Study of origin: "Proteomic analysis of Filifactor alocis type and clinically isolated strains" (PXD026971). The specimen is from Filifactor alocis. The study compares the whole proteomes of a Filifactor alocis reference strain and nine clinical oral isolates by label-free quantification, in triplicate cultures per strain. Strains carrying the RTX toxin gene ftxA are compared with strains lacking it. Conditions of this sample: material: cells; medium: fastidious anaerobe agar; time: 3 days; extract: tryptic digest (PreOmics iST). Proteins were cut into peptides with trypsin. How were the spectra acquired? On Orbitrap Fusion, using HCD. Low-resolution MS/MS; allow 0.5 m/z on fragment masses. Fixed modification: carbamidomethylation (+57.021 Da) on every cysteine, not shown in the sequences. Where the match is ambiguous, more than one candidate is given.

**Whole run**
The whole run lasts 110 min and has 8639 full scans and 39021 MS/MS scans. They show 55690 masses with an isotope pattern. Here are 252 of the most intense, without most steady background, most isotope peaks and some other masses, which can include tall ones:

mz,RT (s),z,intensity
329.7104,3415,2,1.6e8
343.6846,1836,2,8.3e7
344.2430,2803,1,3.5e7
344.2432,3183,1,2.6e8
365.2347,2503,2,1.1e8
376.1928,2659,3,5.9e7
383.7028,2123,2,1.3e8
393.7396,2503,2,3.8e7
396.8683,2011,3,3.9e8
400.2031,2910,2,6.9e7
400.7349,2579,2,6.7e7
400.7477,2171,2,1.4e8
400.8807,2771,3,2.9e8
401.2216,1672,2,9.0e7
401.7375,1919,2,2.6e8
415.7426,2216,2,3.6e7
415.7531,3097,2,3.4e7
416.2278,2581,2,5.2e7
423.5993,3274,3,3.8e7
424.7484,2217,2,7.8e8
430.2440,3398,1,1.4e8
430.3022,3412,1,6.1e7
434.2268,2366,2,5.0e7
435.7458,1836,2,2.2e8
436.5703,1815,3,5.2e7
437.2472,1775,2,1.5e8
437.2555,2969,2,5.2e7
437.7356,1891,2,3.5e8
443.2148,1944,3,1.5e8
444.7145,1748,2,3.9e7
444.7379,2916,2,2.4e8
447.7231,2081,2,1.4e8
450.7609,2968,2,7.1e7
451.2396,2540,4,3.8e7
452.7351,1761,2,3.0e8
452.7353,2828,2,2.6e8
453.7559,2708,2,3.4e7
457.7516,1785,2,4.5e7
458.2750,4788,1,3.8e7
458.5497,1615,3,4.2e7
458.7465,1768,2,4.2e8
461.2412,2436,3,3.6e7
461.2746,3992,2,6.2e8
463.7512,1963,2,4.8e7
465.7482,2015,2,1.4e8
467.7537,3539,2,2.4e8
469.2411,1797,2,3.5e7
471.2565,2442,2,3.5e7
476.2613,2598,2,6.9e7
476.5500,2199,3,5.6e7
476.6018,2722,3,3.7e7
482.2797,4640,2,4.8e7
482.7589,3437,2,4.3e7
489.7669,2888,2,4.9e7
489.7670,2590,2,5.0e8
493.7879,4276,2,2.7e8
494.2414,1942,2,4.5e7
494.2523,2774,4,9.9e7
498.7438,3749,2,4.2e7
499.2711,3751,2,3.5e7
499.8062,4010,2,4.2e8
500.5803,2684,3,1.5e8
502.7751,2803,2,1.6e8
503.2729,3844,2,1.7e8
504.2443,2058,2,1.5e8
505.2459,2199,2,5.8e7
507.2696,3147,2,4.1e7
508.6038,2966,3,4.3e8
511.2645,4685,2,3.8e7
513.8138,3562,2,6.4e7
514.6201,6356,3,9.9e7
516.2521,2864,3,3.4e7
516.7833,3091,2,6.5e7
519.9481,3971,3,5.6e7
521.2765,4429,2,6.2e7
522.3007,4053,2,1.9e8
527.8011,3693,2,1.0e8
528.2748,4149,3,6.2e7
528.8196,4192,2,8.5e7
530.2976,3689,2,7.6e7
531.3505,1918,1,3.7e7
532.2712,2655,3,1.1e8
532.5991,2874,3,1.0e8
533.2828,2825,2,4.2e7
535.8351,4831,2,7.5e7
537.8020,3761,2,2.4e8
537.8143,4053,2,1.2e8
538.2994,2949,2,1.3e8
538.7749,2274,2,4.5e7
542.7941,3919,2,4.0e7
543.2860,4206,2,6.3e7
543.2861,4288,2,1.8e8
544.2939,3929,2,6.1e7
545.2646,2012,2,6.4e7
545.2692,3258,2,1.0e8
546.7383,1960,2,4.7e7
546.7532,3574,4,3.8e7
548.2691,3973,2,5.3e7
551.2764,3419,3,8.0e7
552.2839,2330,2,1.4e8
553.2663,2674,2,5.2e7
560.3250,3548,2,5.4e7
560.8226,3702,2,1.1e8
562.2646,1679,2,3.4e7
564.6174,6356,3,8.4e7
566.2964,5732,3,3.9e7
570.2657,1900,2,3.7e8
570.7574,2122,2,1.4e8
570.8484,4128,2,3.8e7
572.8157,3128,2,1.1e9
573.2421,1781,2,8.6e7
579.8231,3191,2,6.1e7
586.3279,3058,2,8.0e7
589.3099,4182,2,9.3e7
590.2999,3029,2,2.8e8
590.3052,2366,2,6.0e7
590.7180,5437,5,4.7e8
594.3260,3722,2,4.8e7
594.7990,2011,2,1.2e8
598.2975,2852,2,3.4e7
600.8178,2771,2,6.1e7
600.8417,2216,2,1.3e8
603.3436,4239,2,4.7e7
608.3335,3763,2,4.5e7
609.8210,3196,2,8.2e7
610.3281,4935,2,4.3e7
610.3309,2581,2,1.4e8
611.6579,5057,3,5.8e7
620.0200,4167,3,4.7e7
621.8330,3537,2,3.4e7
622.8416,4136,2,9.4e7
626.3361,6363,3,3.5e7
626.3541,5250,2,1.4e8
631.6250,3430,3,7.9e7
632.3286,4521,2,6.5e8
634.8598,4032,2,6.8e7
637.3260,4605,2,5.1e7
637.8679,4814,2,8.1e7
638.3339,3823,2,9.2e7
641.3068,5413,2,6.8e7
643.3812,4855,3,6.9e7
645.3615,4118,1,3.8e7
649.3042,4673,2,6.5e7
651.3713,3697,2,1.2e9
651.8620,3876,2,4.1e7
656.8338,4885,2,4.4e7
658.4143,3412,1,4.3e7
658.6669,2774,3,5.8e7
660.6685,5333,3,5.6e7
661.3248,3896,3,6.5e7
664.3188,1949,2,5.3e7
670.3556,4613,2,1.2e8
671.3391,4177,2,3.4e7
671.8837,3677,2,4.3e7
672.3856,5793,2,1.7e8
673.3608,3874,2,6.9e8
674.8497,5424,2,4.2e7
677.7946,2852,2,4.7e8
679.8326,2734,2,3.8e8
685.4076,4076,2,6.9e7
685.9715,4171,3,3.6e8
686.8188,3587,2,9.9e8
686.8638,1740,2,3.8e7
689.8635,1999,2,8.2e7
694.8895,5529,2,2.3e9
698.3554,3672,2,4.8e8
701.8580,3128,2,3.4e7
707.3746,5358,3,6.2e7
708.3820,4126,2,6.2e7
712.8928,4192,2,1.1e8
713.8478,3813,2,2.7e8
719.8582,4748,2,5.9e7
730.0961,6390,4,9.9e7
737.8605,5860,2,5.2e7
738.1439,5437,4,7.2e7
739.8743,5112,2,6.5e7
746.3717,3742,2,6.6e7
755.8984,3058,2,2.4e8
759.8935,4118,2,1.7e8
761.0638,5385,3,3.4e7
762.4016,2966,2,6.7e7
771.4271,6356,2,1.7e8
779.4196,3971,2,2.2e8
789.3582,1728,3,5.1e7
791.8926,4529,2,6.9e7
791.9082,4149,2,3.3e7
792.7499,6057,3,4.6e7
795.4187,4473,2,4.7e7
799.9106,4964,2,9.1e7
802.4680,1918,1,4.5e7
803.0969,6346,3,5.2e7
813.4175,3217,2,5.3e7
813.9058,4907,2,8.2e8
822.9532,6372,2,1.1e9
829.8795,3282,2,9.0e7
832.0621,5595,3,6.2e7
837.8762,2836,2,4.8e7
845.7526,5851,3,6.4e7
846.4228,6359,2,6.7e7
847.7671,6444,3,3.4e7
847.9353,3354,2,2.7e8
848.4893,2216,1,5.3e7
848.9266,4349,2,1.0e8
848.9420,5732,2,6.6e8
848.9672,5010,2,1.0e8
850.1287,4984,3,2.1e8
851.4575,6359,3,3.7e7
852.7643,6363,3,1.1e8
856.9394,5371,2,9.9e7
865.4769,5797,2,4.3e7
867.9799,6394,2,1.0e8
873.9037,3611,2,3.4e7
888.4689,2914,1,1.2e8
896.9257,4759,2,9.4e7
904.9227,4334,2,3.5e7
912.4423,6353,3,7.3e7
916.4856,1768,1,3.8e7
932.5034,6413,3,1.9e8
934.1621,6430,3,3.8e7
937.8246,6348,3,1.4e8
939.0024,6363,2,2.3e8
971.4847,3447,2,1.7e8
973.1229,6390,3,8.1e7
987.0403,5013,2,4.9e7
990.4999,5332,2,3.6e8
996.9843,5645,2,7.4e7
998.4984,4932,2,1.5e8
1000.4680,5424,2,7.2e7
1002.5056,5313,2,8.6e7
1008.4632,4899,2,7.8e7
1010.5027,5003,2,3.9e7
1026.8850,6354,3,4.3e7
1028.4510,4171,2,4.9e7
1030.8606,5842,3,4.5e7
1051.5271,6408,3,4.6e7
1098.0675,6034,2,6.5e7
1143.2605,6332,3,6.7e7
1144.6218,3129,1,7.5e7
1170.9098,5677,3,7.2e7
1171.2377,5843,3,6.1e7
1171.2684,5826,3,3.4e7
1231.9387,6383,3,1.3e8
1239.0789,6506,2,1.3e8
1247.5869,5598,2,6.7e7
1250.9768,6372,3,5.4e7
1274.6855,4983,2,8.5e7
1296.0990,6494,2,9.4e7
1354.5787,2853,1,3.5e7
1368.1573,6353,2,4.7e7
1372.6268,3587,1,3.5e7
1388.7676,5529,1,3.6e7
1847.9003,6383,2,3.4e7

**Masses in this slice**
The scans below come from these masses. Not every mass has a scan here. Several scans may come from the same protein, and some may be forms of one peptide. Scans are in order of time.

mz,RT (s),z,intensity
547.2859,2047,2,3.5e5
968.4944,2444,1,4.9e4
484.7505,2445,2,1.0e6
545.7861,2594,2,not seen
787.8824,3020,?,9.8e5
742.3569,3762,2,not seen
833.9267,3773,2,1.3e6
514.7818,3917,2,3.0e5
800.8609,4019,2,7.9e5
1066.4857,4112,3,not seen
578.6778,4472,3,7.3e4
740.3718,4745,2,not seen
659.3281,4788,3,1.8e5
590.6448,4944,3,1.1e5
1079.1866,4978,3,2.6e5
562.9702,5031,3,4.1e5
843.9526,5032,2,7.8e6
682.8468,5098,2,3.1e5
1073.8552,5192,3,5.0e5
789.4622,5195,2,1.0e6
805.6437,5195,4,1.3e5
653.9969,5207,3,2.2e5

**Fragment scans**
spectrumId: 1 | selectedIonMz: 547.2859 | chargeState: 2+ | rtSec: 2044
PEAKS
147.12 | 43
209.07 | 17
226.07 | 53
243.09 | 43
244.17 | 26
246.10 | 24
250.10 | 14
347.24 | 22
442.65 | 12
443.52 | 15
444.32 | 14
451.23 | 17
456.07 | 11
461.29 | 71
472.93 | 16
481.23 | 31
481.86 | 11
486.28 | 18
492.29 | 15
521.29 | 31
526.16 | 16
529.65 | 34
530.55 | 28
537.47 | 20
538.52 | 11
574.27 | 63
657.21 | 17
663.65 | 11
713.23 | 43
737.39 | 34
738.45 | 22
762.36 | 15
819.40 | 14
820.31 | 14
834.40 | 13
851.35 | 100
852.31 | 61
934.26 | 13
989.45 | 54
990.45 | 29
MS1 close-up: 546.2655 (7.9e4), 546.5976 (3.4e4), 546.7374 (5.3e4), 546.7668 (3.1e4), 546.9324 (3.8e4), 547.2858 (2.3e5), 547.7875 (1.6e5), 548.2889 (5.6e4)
Candidate peptides:
- NQNYINTVK	0.99
Matched peaks: 851.35 [y7] | 461.29 [y4] | 574.27 [y5] | 852.31 [y7 13C] | 226.07 [b2-NH3] | 147.12 [y1] | 243.09 [b2] | 737.39 [y6] | 246.10 [y2] | 347.24 [y3] | 834.40 [y7-NH3]

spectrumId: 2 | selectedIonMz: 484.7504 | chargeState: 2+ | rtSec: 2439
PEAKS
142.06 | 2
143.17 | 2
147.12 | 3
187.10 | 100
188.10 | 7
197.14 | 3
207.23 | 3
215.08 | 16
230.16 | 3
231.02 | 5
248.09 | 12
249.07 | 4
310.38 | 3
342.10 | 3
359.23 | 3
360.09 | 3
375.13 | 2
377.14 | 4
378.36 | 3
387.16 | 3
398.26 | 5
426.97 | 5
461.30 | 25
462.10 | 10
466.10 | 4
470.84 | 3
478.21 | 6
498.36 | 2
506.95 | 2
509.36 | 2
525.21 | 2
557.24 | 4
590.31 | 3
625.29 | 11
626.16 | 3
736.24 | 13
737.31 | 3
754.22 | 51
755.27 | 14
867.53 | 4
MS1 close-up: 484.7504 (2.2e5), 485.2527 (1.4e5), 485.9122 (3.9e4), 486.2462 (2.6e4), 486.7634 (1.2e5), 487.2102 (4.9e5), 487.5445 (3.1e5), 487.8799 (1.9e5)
Candidate peptides:
- TIEFTETK	0.99
Matched peaks: 187.10 [a2] | 754.22 [y6] | 461.30 [y4-NH3] | 215.08 [b2] | 755.27 [y6 13C] | 736.24 [y6-H2O] | 248.09 [y2] | 625.29 [y5] | 462.10 [y4-NH3 13C] | 478.21 [y4] | 377.14 [y3] | 867.53 [y7] | 626.16 [y5 13C] | 360.09 [y3-NH3] | 230.16 [y2-H2O] | 147.12 [y1] | 359.23 [y3-H2O] | 197.14 [b2-H2O]

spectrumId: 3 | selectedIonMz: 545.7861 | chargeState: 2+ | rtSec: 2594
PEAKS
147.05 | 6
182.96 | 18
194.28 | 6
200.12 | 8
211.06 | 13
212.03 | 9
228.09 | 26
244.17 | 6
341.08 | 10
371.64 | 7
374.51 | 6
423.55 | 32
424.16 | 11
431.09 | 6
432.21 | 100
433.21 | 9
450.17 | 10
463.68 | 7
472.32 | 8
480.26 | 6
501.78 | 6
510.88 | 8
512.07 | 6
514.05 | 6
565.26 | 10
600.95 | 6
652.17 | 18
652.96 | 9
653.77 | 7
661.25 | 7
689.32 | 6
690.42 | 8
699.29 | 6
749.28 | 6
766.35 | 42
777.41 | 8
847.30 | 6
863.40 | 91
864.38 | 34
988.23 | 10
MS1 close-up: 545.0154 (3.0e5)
Candidate peptides:
- LNPNSYNLR	0.99
Matched peaks: 432.21 [y7 2+] | 863.40 [y7] | 766.35 [y6] | 864.38 [y7 13C] | 228.09 [b2] | 652.17 [y5] | 211.06 [b2-NH3] | 565.26 [y4] | 200.12 [a2] | 661.25 [a6] | 689.32 [b6] | 480.26 [y8-H2O 2+] | 749.28 [y6-NH3]

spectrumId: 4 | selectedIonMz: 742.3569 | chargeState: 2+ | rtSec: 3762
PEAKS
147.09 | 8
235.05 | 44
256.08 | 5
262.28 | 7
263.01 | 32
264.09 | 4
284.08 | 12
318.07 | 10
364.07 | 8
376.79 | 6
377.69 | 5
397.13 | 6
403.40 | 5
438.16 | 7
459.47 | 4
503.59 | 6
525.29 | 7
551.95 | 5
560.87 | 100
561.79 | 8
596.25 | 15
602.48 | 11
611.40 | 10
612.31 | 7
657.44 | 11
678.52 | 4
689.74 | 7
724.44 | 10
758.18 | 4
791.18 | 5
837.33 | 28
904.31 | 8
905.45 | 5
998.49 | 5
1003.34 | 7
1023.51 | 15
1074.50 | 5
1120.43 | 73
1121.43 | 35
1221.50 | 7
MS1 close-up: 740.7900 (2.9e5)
Candidate peptides: no peptide assigned

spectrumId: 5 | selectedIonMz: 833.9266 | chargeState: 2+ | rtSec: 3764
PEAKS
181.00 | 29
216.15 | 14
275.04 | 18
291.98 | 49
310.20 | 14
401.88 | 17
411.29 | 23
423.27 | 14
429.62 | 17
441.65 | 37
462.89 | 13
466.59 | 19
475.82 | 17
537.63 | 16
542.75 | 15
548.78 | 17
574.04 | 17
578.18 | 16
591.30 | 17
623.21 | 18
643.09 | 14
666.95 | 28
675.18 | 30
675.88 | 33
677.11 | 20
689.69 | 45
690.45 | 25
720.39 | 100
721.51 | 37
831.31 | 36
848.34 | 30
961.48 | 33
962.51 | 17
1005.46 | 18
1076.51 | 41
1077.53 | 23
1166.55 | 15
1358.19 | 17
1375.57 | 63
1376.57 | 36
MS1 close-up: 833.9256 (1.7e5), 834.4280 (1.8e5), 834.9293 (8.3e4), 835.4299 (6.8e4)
Candidate peptides:
- YQGNQDIQPSLLYK	0.99
Matched peaks: 720.39 [y6] | 1375.57 [y12] | 291.98 [b2] | 1076.51 [y9] | 721.51 [y6 13C] | 1376.57 [y12 13C] | 831.31 [y7-NH3] | 961.48 [y8] | 848.34 [y7] | 1077.53 [y9 13C] | 623.21 [y5] | 275.04 [b2-NH3] | 574.04 [b5-NH3] | 962.51 [y8 13C] | 591.30 [b5] | 423.27 [y3] | 310.20 [y2]

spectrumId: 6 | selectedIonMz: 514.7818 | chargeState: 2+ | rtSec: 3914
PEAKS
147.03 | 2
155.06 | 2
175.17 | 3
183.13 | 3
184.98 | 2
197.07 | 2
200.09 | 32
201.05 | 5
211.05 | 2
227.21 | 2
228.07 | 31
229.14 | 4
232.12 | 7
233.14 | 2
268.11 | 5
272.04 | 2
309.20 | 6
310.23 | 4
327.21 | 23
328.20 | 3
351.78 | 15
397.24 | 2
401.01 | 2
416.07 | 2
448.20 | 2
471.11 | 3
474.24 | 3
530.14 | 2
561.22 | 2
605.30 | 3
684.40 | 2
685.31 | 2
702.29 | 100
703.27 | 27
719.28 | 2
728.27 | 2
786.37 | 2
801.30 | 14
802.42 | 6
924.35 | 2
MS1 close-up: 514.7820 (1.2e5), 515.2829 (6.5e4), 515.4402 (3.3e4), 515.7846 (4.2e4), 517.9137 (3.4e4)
Candidate peptides:
- NLVPMLEGR	0.99
Matched peaks: 702.29 [y6] | 200.09 [a2] | 228.07 [b2] | 703.27 [y6 13C] | 327.21 [b3] | 351.78 [y6 2+] | 801.30 [y7] | 232.12 [y2] | 802.42 [y7 13C] | 309.20 [b3-H2O] | 474.24 [y4] | 605.30 [y5] | 175.17 [y1] | 684.40 [y6-H2O] | 211.05 [b2-NH3]

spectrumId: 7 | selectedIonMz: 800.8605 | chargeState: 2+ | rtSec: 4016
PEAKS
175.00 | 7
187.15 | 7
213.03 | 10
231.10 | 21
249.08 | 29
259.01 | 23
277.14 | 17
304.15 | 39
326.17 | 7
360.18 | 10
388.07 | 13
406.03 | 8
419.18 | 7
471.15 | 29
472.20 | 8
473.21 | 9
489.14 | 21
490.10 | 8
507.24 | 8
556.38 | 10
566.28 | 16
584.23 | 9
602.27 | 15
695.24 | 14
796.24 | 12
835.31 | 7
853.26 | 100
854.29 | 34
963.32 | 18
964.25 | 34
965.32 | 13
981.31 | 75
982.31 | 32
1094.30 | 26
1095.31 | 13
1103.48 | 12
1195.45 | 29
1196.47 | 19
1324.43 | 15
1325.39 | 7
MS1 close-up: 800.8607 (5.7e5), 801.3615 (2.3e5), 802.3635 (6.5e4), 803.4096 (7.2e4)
Candidate peptides:
- EFETLQGTEFDER	0.99
Matched peaks: 853.26 [y7] | 981.31 [y8] | 304.15 [y2] | 854.29 [y7 13C] | 964.25 [y8-NH3] | 982.31 [y8 13C] | 249.08 [a2] | 1195.45 [y10] | 1094.30 [y9] | 259.01 [b2-H2O] | 489.14 [b4-H2O] | 1196.47 [y10 13C] | 963.32 [y8-H2O] | 277.14 [b2] | 566.28 [y4] | 1324.43 [y11] | 602.27 [b5-H2O] | 695.24 [y5] | 1095.31 [y9 13C] | 388.07 [b3-H2O] | 965.32 [y8-NH3 13C] | 796.24 [y6] | 406.03 [b3] | 507.24 [b4] | 490.10 [b4-H2O 13C] | 1325.39 [y11 13C] | 175.00 [y1] | 835.31 [y7-H2O] | 419.18 [y3]

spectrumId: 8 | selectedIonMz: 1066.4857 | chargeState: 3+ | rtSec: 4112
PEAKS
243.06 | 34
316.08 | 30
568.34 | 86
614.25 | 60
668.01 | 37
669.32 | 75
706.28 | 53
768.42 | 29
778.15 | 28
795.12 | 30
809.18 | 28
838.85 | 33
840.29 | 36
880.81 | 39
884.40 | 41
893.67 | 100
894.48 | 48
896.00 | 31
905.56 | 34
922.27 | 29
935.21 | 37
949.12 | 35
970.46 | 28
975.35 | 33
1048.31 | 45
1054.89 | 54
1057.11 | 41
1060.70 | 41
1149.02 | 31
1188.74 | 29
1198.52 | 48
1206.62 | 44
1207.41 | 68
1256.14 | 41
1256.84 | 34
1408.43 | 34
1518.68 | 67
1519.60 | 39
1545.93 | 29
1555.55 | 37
Candidate peptides: none found

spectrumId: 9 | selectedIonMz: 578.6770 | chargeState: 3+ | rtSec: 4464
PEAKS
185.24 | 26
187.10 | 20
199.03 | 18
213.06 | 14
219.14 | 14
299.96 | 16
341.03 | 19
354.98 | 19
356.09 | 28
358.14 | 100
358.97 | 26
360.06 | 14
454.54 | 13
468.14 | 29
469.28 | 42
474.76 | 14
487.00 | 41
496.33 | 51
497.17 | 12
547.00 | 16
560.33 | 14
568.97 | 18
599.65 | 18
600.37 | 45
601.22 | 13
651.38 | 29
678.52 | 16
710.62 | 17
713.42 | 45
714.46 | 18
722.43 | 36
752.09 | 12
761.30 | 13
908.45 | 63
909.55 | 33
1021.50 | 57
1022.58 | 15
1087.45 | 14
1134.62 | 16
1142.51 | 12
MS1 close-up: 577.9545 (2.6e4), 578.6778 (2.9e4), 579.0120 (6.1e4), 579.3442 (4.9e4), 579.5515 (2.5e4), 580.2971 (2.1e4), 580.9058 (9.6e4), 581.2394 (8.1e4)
Candidate peptides:
- RIIIPEEGLLLEPNK	0.99
Matched peaks: 358.14 [y3] | 908.45 [b8] | 1021.50 [b9] | 496.33 [b4] | 713.42 [y6] | 600.37 [y5] | 487.00 [y4] | 722.43 [b6] | 909.55 [b8 13C] | 358.97 [y3 13C] | 341.03 [y3-NH3] | 714.46 [y6 13C] | 1134.62 [b10] | 1022.58 [b9 13C] | 454.54 [b8 2+] | 601.22 [y5 13C] | 497.17 [b4 13C]

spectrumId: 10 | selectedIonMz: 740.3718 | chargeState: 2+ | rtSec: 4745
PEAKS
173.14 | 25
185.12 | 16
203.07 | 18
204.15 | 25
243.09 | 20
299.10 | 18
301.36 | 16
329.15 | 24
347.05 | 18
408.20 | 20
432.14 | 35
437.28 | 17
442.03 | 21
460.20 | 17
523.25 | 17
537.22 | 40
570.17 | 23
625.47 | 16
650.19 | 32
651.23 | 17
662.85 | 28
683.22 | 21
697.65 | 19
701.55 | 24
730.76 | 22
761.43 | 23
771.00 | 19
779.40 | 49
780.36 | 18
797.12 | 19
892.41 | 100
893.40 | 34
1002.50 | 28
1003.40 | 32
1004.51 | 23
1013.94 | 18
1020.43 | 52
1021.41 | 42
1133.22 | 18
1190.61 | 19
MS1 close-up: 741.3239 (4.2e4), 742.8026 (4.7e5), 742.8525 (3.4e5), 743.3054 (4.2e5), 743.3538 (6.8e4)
Candidate peptides:
- SDSGLQIEIEGFGK	0.99
Matched peaks: 892.41 [y8] | 1020.43 [y9] | 779.40 [y7] | 1021.41 [y9 13C] | 537.22 [y5] | 432.14 [a5] | 893.40 [y8 13C] | 650.19 [y6] | 1002.50 [y9-H2O] | 204.15 [y2] | 329.15 [b4-H2O] | 570.17 [b6-H2O] | 761.43 [y7-H2O] | 442.03 [b5-H2O] | 683.22 [b7-H2O] | 408.20 [y4] | 1190.61 [y11] | 780.36 [y7 13C] | 347.05 [b4] | 203.07 [b2] | 460.20 [b5] | 651.23 [y6 13C] | 185.12 [b2-H2O]

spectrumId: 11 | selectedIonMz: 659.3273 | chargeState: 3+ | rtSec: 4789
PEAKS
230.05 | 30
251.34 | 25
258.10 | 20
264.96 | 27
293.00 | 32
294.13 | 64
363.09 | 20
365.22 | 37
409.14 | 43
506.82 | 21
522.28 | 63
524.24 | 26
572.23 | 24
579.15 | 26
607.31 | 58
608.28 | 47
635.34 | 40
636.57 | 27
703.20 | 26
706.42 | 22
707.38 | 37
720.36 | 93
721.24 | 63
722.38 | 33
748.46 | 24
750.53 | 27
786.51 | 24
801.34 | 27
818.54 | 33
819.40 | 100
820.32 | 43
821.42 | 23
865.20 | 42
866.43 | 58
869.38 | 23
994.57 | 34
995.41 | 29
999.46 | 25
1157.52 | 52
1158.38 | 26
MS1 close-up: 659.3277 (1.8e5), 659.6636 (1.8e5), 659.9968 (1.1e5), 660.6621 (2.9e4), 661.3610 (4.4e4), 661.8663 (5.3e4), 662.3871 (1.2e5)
Candidate peptides:
- LHNELLVYEDDILDM[Oxidation]K	0.99
Matched peaks: 819.40 [b7] | 720.36 [b6] | 294.13 [y2] | 522.28 [y4] | 607.31 [b5] | 1157.52 [y9] | 409.14 [y3] | 820.32 [b7 13C] | 865.20 [y7] | 635.34 [y5] | 365.22 [b3] | 994.57 [y8] | 750.53 [y6] | 579.15 [y9 2+] | 1158.38 [y9 13C]

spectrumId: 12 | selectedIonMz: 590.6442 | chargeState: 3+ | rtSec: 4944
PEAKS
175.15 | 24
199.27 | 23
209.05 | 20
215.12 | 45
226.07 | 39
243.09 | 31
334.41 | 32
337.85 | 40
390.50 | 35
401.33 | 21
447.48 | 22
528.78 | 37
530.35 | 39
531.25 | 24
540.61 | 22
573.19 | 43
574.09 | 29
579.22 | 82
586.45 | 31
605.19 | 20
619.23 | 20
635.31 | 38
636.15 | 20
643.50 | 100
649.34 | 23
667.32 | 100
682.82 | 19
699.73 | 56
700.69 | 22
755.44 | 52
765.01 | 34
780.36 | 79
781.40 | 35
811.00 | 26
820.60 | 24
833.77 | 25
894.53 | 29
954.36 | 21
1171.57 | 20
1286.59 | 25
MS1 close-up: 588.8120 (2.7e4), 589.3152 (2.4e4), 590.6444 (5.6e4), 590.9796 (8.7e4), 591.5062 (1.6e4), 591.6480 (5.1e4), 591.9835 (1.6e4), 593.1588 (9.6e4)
Candidate peptides:
- NQEINDYILHELIR	0.99
Matched peaks: 643.50 [y10 2+] | 667.32 [y5] | 780.36 [y6] | 699.73 [y11 2+] | 215.12 [a2] | 226.07 [b2-NH3] | 530.35 [y4] | 528.78 [y8 2+] | 781.40 [y6 13C] | 334.41 [y5 2+] | 586.45 [y9 2+] | 243.09 [b2] | 175.15 [y1] | 649.34 [y5-H2O] | 447.48 [y7 2+] | 401.33 [y3] | 1171.57 [y9]

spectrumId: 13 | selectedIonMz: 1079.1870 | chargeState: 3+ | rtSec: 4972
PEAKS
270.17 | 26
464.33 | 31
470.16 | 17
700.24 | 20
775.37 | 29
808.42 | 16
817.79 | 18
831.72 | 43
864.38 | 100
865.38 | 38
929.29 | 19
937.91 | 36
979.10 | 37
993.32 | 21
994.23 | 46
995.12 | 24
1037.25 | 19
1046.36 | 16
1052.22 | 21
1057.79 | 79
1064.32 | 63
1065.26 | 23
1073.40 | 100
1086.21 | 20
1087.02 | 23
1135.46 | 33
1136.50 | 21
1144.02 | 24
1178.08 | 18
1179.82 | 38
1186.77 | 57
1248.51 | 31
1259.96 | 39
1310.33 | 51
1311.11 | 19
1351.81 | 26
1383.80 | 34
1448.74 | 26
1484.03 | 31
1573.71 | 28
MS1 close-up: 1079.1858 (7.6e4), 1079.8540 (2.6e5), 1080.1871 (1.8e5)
Candidate peptides:
- PATAEM[Oxidation]TCACAVNRLPDIIAAEPGFVTTDK	0.99
Matched peaks: 864.38 [y8] | 1073.40 [p-H2O 3+] | 1064.32 [y10 or y20 2+] | 1186.77 [b22 2+] | 1310.33 [y24 2+] | 994.23 [b18 2+] | 831.72 [b15 2+] | 1259.96 [y23 2+] | 1179.82 [y22 2+] | 865.38 [y8 13C] | 979.10 [y18 2+] | 937.91 [b17 2+] | 1383.80 [y25 2+] | 1135.46 [y11] | 464.33 [y4] | 1484.03 [y27 2+] | 1248.51 [y12] | 775.37 [b14 2+] | 1573.71 [y15] | 270.17 [b3] | 1144.02 [y21 2+] | 993.32 [y9] | 1136.50 [y11 13C] | 700.24 [b7-H2O] | 1086.21 [b20 2+] | 929.29 [b17-NH3 2+ or b17-H2O 2+] | 470.16 [b5] | 1046.36 [y10-H2O]

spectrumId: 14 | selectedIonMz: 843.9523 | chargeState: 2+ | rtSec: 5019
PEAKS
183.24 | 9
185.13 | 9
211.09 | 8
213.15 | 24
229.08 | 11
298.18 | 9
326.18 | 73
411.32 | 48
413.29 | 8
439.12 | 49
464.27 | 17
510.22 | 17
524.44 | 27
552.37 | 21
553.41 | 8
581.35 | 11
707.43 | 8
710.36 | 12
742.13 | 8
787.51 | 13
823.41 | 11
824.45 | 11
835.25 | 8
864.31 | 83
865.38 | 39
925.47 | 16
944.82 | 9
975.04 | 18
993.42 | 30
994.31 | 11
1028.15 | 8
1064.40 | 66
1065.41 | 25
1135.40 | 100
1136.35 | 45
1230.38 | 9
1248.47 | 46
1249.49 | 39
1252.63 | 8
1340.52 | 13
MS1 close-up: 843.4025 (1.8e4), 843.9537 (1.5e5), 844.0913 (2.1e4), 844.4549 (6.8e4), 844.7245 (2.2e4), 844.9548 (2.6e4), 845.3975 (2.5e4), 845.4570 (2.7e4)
Relative to scan 13, this peptide measures about 1548.65 Da lighter. Recurring here: scan 13's y4, y8, y9, y11 and y12.
Candidate peptides:
- LPDIIAAEPGFVTTDK	0.99
Matched peaks: 1135.40 [y11] | 864.31 [y8] | 326.18 [b3] | 1064.40 [y10] | 439.12 [b4] | 1248.47 [y12] | 1136.35 [y11 13C] | 865.38 [y8 13C] | 1249.49 [y12 13C] | 993.42 [y9] | 1065.41 [y10 13C] | 552.37 [b5] | 464.27 [y4] | 787.51 [y15 2+] | 710.36 [y6] | 994.31 [y9 13C] | 823.41 [b8] | 298.18 [a3] | 183.24 [a2] | 553.41 [b5 13C] | 211.09 [b2]

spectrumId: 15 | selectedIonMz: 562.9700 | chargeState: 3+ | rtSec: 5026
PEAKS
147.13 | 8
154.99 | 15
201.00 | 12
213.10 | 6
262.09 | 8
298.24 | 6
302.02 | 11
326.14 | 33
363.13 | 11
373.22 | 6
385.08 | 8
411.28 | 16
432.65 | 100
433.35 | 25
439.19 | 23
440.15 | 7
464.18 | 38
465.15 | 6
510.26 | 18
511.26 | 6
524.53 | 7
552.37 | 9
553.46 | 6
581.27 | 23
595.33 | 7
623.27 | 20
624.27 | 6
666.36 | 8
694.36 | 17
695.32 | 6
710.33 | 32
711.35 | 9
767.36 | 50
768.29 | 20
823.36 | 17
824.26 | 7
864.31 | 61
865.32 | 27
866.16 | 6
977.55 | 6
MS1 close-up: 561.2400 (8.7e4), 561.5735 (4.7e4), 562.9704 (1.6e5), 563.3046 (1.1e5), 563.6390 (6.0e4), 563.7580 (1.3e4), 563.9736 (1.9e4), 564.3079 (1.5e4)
The same neutral mass as scan 14, in a different charge state and at about the same time. Shared peaks include that scan's b3, b4, b5, b8, y4, y6 and y8.
Candidate peptides:
- LPDIIAAEPGFVTTDK	0.99
Matched peaks: 432.65 [y8 2+] | 864.31 [y8] | 767.36 [y7] | 464.18 [y4] | 326.14 [b3] | 710.33 [y6] | 865.32 [y8 13C] | 439.19 [b4] | 623.27 [b6] | 768.29 [y7 13C] | 694.36 [b7] | 823.36 [b8] | 363.13 [y3] | 711.35 [y6 13C] | 552.37 [b5] | 147.13 [y1] | 262.09 [y2] | 666.36 [a7] | 440.15 [b4 13C] | 595.33 [a6] | 824.26 [b8 13C] | 624.27 [b6 13C] | 465.15 [y4 13C] | 695.32 [b7 13C] | 298.24 [a3] | 977.55 [b10]

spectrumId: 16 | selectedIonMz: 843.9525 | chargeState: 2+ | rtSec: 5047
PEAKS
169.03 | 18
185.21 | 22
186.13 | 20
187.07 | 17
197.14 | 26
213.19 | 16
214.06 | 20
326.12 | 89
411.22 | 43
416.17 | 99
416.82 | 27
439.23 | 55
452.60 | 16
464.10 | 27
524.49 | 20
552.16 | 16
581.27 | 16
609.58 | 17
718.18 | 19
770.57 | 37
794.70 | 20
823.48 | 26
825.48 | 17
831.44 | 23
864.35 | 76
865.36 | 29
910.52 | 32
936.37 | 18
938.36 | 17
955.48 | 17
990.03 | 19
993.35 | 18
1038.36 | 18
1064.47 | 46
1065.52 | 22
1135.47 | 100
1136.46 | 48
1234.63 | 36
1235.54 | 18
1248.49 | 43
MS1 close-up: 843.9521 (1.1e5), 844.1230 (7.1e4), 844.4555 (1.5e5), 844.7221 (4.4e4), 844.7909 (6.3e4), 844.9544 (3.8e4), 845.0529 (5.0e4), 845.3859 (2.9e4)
The same precursor as scan 14 and at about the same time. The peaks in common include scan 14's b5, b8, y4, y8, y9, y10, y11 and y12.
Candidate peptides:
- LPDIIAAEPGFVTTDK	0.90
Matched peaks: 1135.47 [y11] | 326.12 [b3] | 864.35 [y8] | 439.23 [b4] | 1136.46 [y11 13C] | 1064.47 [y10] | 411.22 [a4] | 1248.49 [y12] | 865.36 [y8 13C] | 464.10 [y4] | 823.48 [b8] | 1065.52 [y10 13C] | 993.35 [y9] | 552.16 [b5]

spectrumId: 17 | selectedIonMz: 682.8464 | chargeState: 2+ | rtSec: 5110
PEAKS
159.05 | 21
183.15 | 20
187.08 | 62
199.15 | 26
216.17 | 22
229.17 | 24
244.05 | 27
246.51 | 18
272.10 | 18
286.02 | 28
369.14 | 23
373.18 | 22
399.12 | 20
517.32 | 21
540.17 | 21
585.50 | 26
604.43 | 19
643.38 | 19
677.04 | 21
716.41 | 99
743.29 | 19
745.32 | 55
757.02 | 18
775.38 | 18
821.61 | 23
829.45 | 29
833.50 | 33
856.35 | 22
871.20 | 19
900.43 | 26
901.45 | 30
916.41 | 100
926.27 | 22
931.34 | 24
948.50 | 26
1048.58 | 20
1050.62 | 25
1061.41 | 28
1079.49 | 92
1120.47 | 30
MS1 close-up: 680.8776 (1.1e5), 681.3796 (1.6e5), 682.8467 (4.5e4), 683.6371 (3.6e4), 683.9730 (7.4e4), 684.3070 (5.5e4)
Candidate peptides: unassigned

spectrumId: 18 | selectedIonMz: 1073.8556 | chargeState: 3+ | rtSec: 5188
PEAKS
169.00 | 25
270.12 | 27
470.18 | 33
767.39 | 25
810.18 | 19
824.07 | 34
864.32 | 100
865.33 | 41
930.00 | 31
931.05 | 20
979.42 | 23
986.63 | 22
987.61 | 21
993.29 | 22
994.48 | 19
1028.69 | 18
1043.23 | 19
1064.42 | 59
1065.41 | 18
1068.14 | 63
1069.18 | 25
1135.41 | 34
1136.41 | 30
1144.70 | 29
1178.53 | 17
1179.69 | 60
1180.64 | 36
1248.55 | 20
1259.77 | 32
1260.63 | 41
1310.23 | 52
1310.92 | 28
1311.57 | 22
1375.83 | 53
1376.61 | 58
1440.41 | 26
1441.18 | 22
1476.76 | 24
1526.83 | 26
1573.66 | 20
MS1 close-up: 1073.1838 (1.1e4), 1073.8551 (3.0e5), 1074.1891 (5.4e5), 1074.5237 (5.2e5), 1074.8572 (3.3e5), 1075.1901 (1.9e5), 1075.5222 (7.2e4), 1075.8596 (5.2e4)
Against scan 13, this peptide measures about 15.99 Da lighter. Recurring here: scan 13's y9, y11, y12, y15, y18 2+, y22 2+, y23 2+ and y24 2+. Shifted by that mass, divided by the ion's charge: that scan's b15 2+ to 824.07, b17 2+ to 930.00, b18 2+ to 986.63, b22 2+ to 1178.53, y25 2+ to 1375.83.
Candidate peptides:
- PATAEMTCACAVNRLPDIIAAEPGFVTTDK	0.99
Matched peaks: 864.32 [y8] | 1068.14 [p-H2O 3+] | 1179.69 [y22 2+] | 1064.42 [y10] | 1375.83 [y25 2+] | 1310.23 [y24 2+] | 865.33 [y8 13C] | 1135.41 [y11] | 824.07 [b15 2+] | 470.18 [b5] | 1259.77 [y23 2+] | 930.00 [b17 2+] | 1136.41 [y11 13C] | 270.12 [b3] | 1440.41 [y26 2+] | 169.00 [b2] | 767.39 [y7] | 1476.76 [y14] | 979.42 [y18 2+] | 993.29 [y9] | 986.63 [b18 2+] | 1248.55 [y12] | 1573.66 [y15] | 1043.23 [b19 2+] | 1028.69 [y19 2+] | 1065.41 [y10 13C] | 1178.53 [b22 2+]

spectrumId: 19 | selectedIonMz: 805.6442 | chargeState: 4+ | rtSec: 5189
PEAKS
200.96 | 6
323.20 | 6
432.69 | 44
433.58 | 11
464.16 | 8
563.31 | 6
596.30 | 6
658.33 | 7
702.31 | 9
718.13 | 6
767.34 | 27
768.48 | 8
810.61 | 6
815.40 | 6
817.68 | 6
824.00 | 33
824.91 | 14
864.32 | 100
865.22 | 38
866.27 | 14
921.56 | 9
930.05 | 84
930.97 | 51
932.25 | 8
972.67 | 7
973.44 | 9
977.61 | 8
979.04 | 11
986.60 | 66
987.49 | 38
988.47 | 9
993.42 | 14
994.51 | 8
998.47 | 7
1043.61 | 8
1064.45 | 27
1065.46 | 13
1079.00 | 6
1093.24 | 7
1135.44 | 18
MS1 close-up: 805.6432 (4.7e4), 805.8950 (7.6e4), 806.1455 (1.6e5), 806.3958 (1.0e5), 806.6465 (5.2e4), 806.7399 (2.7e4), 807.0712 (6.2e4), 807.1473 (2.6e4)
The same neutral mass as scan 18, in a different charge state and at about the same time. The peaks in common include that scan's b17 2+, b18 2+, y7, y8, y9, y10, y11 and y18 2+.
Candidate peptides:
- PATAEMTCACAVNRLPDIIAAEPGFVTTDK	0.90
Matched peaks: 864.32 [y8] | 930.05 [b17 2+] | 986.60 [b18 2+] | 432.69 [y8 2+] | 865.22 [y8 13C] | 824.00 [b15 2+] | 1064.45 [y10] | 767.34 [y7] | 1135.44 [y11] | 993.42 [y9] | 1065.46 [y10 13C] | 979.04 [y18 2+] | 702.31 [b7] | 768.48 [y7 13C] | 464.16 [y4] | 977.61 [b18-H2O 2+] | 994.51 [y9 13C] | 1093.24 [b10] | 563.31 [y5] | 1079.00 [b20 2+] | 323.20 [b4-H2O]

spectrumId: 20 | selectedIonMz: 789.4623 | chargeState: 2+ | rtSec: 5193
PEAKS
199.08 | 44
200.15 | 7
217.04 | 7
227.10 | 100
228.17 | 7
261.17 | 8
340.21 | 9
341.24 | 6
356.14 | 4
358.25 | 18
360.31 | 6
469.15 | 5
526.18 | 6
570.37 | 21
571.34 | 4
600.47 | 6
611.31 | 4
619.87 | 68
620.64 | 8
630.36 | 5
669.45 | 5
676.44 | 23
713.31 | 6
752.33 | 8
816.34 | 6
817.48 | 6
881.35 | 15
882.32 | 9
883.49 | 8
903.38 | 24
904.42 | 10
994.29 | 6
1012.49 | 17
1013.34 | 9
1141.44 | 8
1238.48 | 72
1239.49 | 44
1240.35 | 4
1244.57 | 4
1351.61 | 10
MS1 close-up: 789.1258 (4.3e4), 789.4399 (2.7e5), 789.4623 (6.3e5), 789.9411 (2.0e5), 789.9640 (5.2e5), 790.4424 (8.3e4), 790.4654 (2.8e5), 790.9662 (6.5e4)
Against scan 9, the neutral mass is about 156.10 Da lighter. Recurring here: that scan's y3 and y6. Shifted by that mass: scan 9's b4 to 340.21 (b3 here), b8 to 752.33 (b7 here).
Candidate peptides:
- IIIPEEGLLLEPNK	0.99
Matched peaks: 227.10 [b2] | 1238.48 [y11] | 619.87 [y11 2+] | 1239.49 [y11 13C] | 199.08 [a2] | 676.44 [y12 2+] | 358.25 [y3] | 1012.49 [y9] | 1351.61 [y12] | 1013.34 [y9 13C] | 340.21 [b3] | 752.33 [b7] | 1141.44 [y10] | 261.17 [y2] | 713.31 [y6] | 469.15 [y4-H2O]

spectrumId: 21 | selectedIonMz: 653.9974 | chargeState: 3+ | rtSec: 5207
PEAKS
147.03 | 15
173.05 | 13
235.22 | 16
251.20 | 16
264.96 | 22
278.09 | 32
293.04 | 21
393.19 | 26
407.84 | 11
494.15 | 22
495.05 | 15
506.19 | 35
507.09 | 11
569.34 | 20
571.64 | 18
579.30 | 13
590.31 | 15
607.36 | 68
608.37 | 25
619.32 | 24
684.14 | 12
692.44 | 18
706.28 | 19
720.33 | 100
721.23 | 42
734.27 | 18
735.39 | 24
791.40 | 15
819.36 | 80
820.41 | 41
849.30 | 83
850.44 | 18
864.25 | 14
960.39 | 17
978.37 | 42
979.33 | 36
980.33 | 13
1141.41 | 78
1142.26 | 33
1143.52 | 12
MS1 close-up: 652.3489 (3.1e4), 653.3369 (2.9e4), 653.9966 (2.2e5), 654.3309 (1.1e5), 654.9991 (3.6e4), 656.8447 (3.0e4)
Against scan 11, this peptide measures about 15.99 Da lighter. Shared peaks include scan 11's b5, b6 and b7. Shifted by that mass: scan 11's y2 to 278.09, y3 to 393.19, y4 to 506.19, y5 to 619.32, y6 to 734.27.
Candidate peptides:
- LHNELLVYEDDILDMK	0.99
Matched peaks: 720.33 [b6] | 849.30 [y7] | 819.36 [b7] | 1141.41 [y9] | 607.36 [b5] | 978.37 [y8] | 721.23 [b6 13C] | 820.41 [b7 13C] | 506.19 [y4] | 1142.26 [y9 13C] | 278.09 [y2] | 393.19 [y3] | 608.37 [b5 13C] | 619.32 [y5] | 494.15 [b4] | 571.64 [y9 2+] | 734.27 [y6] | 850.44 [y7 13C] | 960.39 [y8-H2O] | 251.20 [b2] | 791.40 [a7] | 147.03 [y1] | 590.31 [b5-NH3] | 579.30 [a5] | 507.09 [y4 13C]

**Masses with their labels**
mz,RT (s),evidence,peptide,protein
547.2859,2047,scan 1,NQNYINTVK,Uncharacterized protein (D6GT99)
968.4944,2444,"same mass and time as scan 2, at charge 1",TIEFTETK,dcd
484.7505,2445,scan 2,TIEFTETK,dcd
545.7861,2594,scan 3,LNPNSYNLR,dcd
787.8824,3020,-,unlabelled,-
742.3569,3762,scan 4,unlabelled,-
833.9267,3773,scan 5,YQGNQDIQPSLLYK,dcd
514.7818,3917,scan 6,NLVPMLEGR,dcd
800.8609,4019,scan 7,EFETLQGTEFDER,Uncharacterized protein (D6GT99)
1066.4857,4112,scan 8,unlabelled,-
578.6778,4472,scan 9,RIIIPEEGLLLEPNK,dcd
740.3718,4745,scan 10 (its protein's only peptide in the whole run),SDSGLQIEIEGFGK,thrB (rests on one peptide)
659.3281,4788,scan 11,LHNELLVYEDDILDM[Oxidation]K,dcd
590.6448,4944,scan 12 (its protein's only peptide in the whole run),NQEINDYILHELIR,DUF2179 domain-containing protein (D6GQL9) (rests on one peptide)
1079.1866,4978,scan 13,PATAEM[Oxidation]TCACAVNRLPDIIAAEPGFVTTDK,"2,4-diaminopentanoate dehydrogenase C-terminal domain-containing protein (D6GQV1)"
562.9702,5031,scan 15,LPDIIAAEPGFVTTDK,"2,4-diaminopentanoate dehydrogenase C-terminal domain-containing protein (D6GQV1)"
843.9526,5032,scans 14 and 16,LPDIIAAEPGFVTTDK,"2,4-diaminopentanoate dehydrogenase C-terminal domain-containing protein (D6GQV1)"
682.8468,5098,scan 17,unlabelled,-
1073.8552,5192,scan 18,PATAEMTCACAVNRLPDIIAAEPGFVTTDK,"2,4-diaminopentanoate dehydrogenase C-terminal domain-containing protein (D6GQV1)"
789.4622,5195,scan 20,IIIPEEGLLLEPNK,dcd
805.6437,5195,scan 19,PATAEMTCACAVNRLPDIIAAEPGFVTTDK,"2,4-diaminopentanoate dehydrogenase C-terminal domain-containing protein (D6GQV1)"
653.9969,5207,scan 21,LHNELLVYEDDILDMK,dcd

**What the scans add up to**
- Scans 1 and 7: 2 peptides of Uncharacterized protein (HMPREF0389_01337, D6GT99). These scans cover residues 5-13 and 177-189 of its 203 residues.
- Scans 2, 3, 5, 6, 9, 11, 20 and 21: 7 peptides of dCTP deaminase, dUMP-forming (dcd, D6GRA0). These scans cover residues 31-55, 62-76, 82-98 and 161-174 of its 178 residues.
- Scans 13, 14, 15, 16, 18 and 19: 2 peptides of 2,4-diaminopentanoate dehydrogenase C-terminal domain-containing protein (HMPREF0389_01077, D6GQV1). These scans cover residues 308-337 of its 348 residues.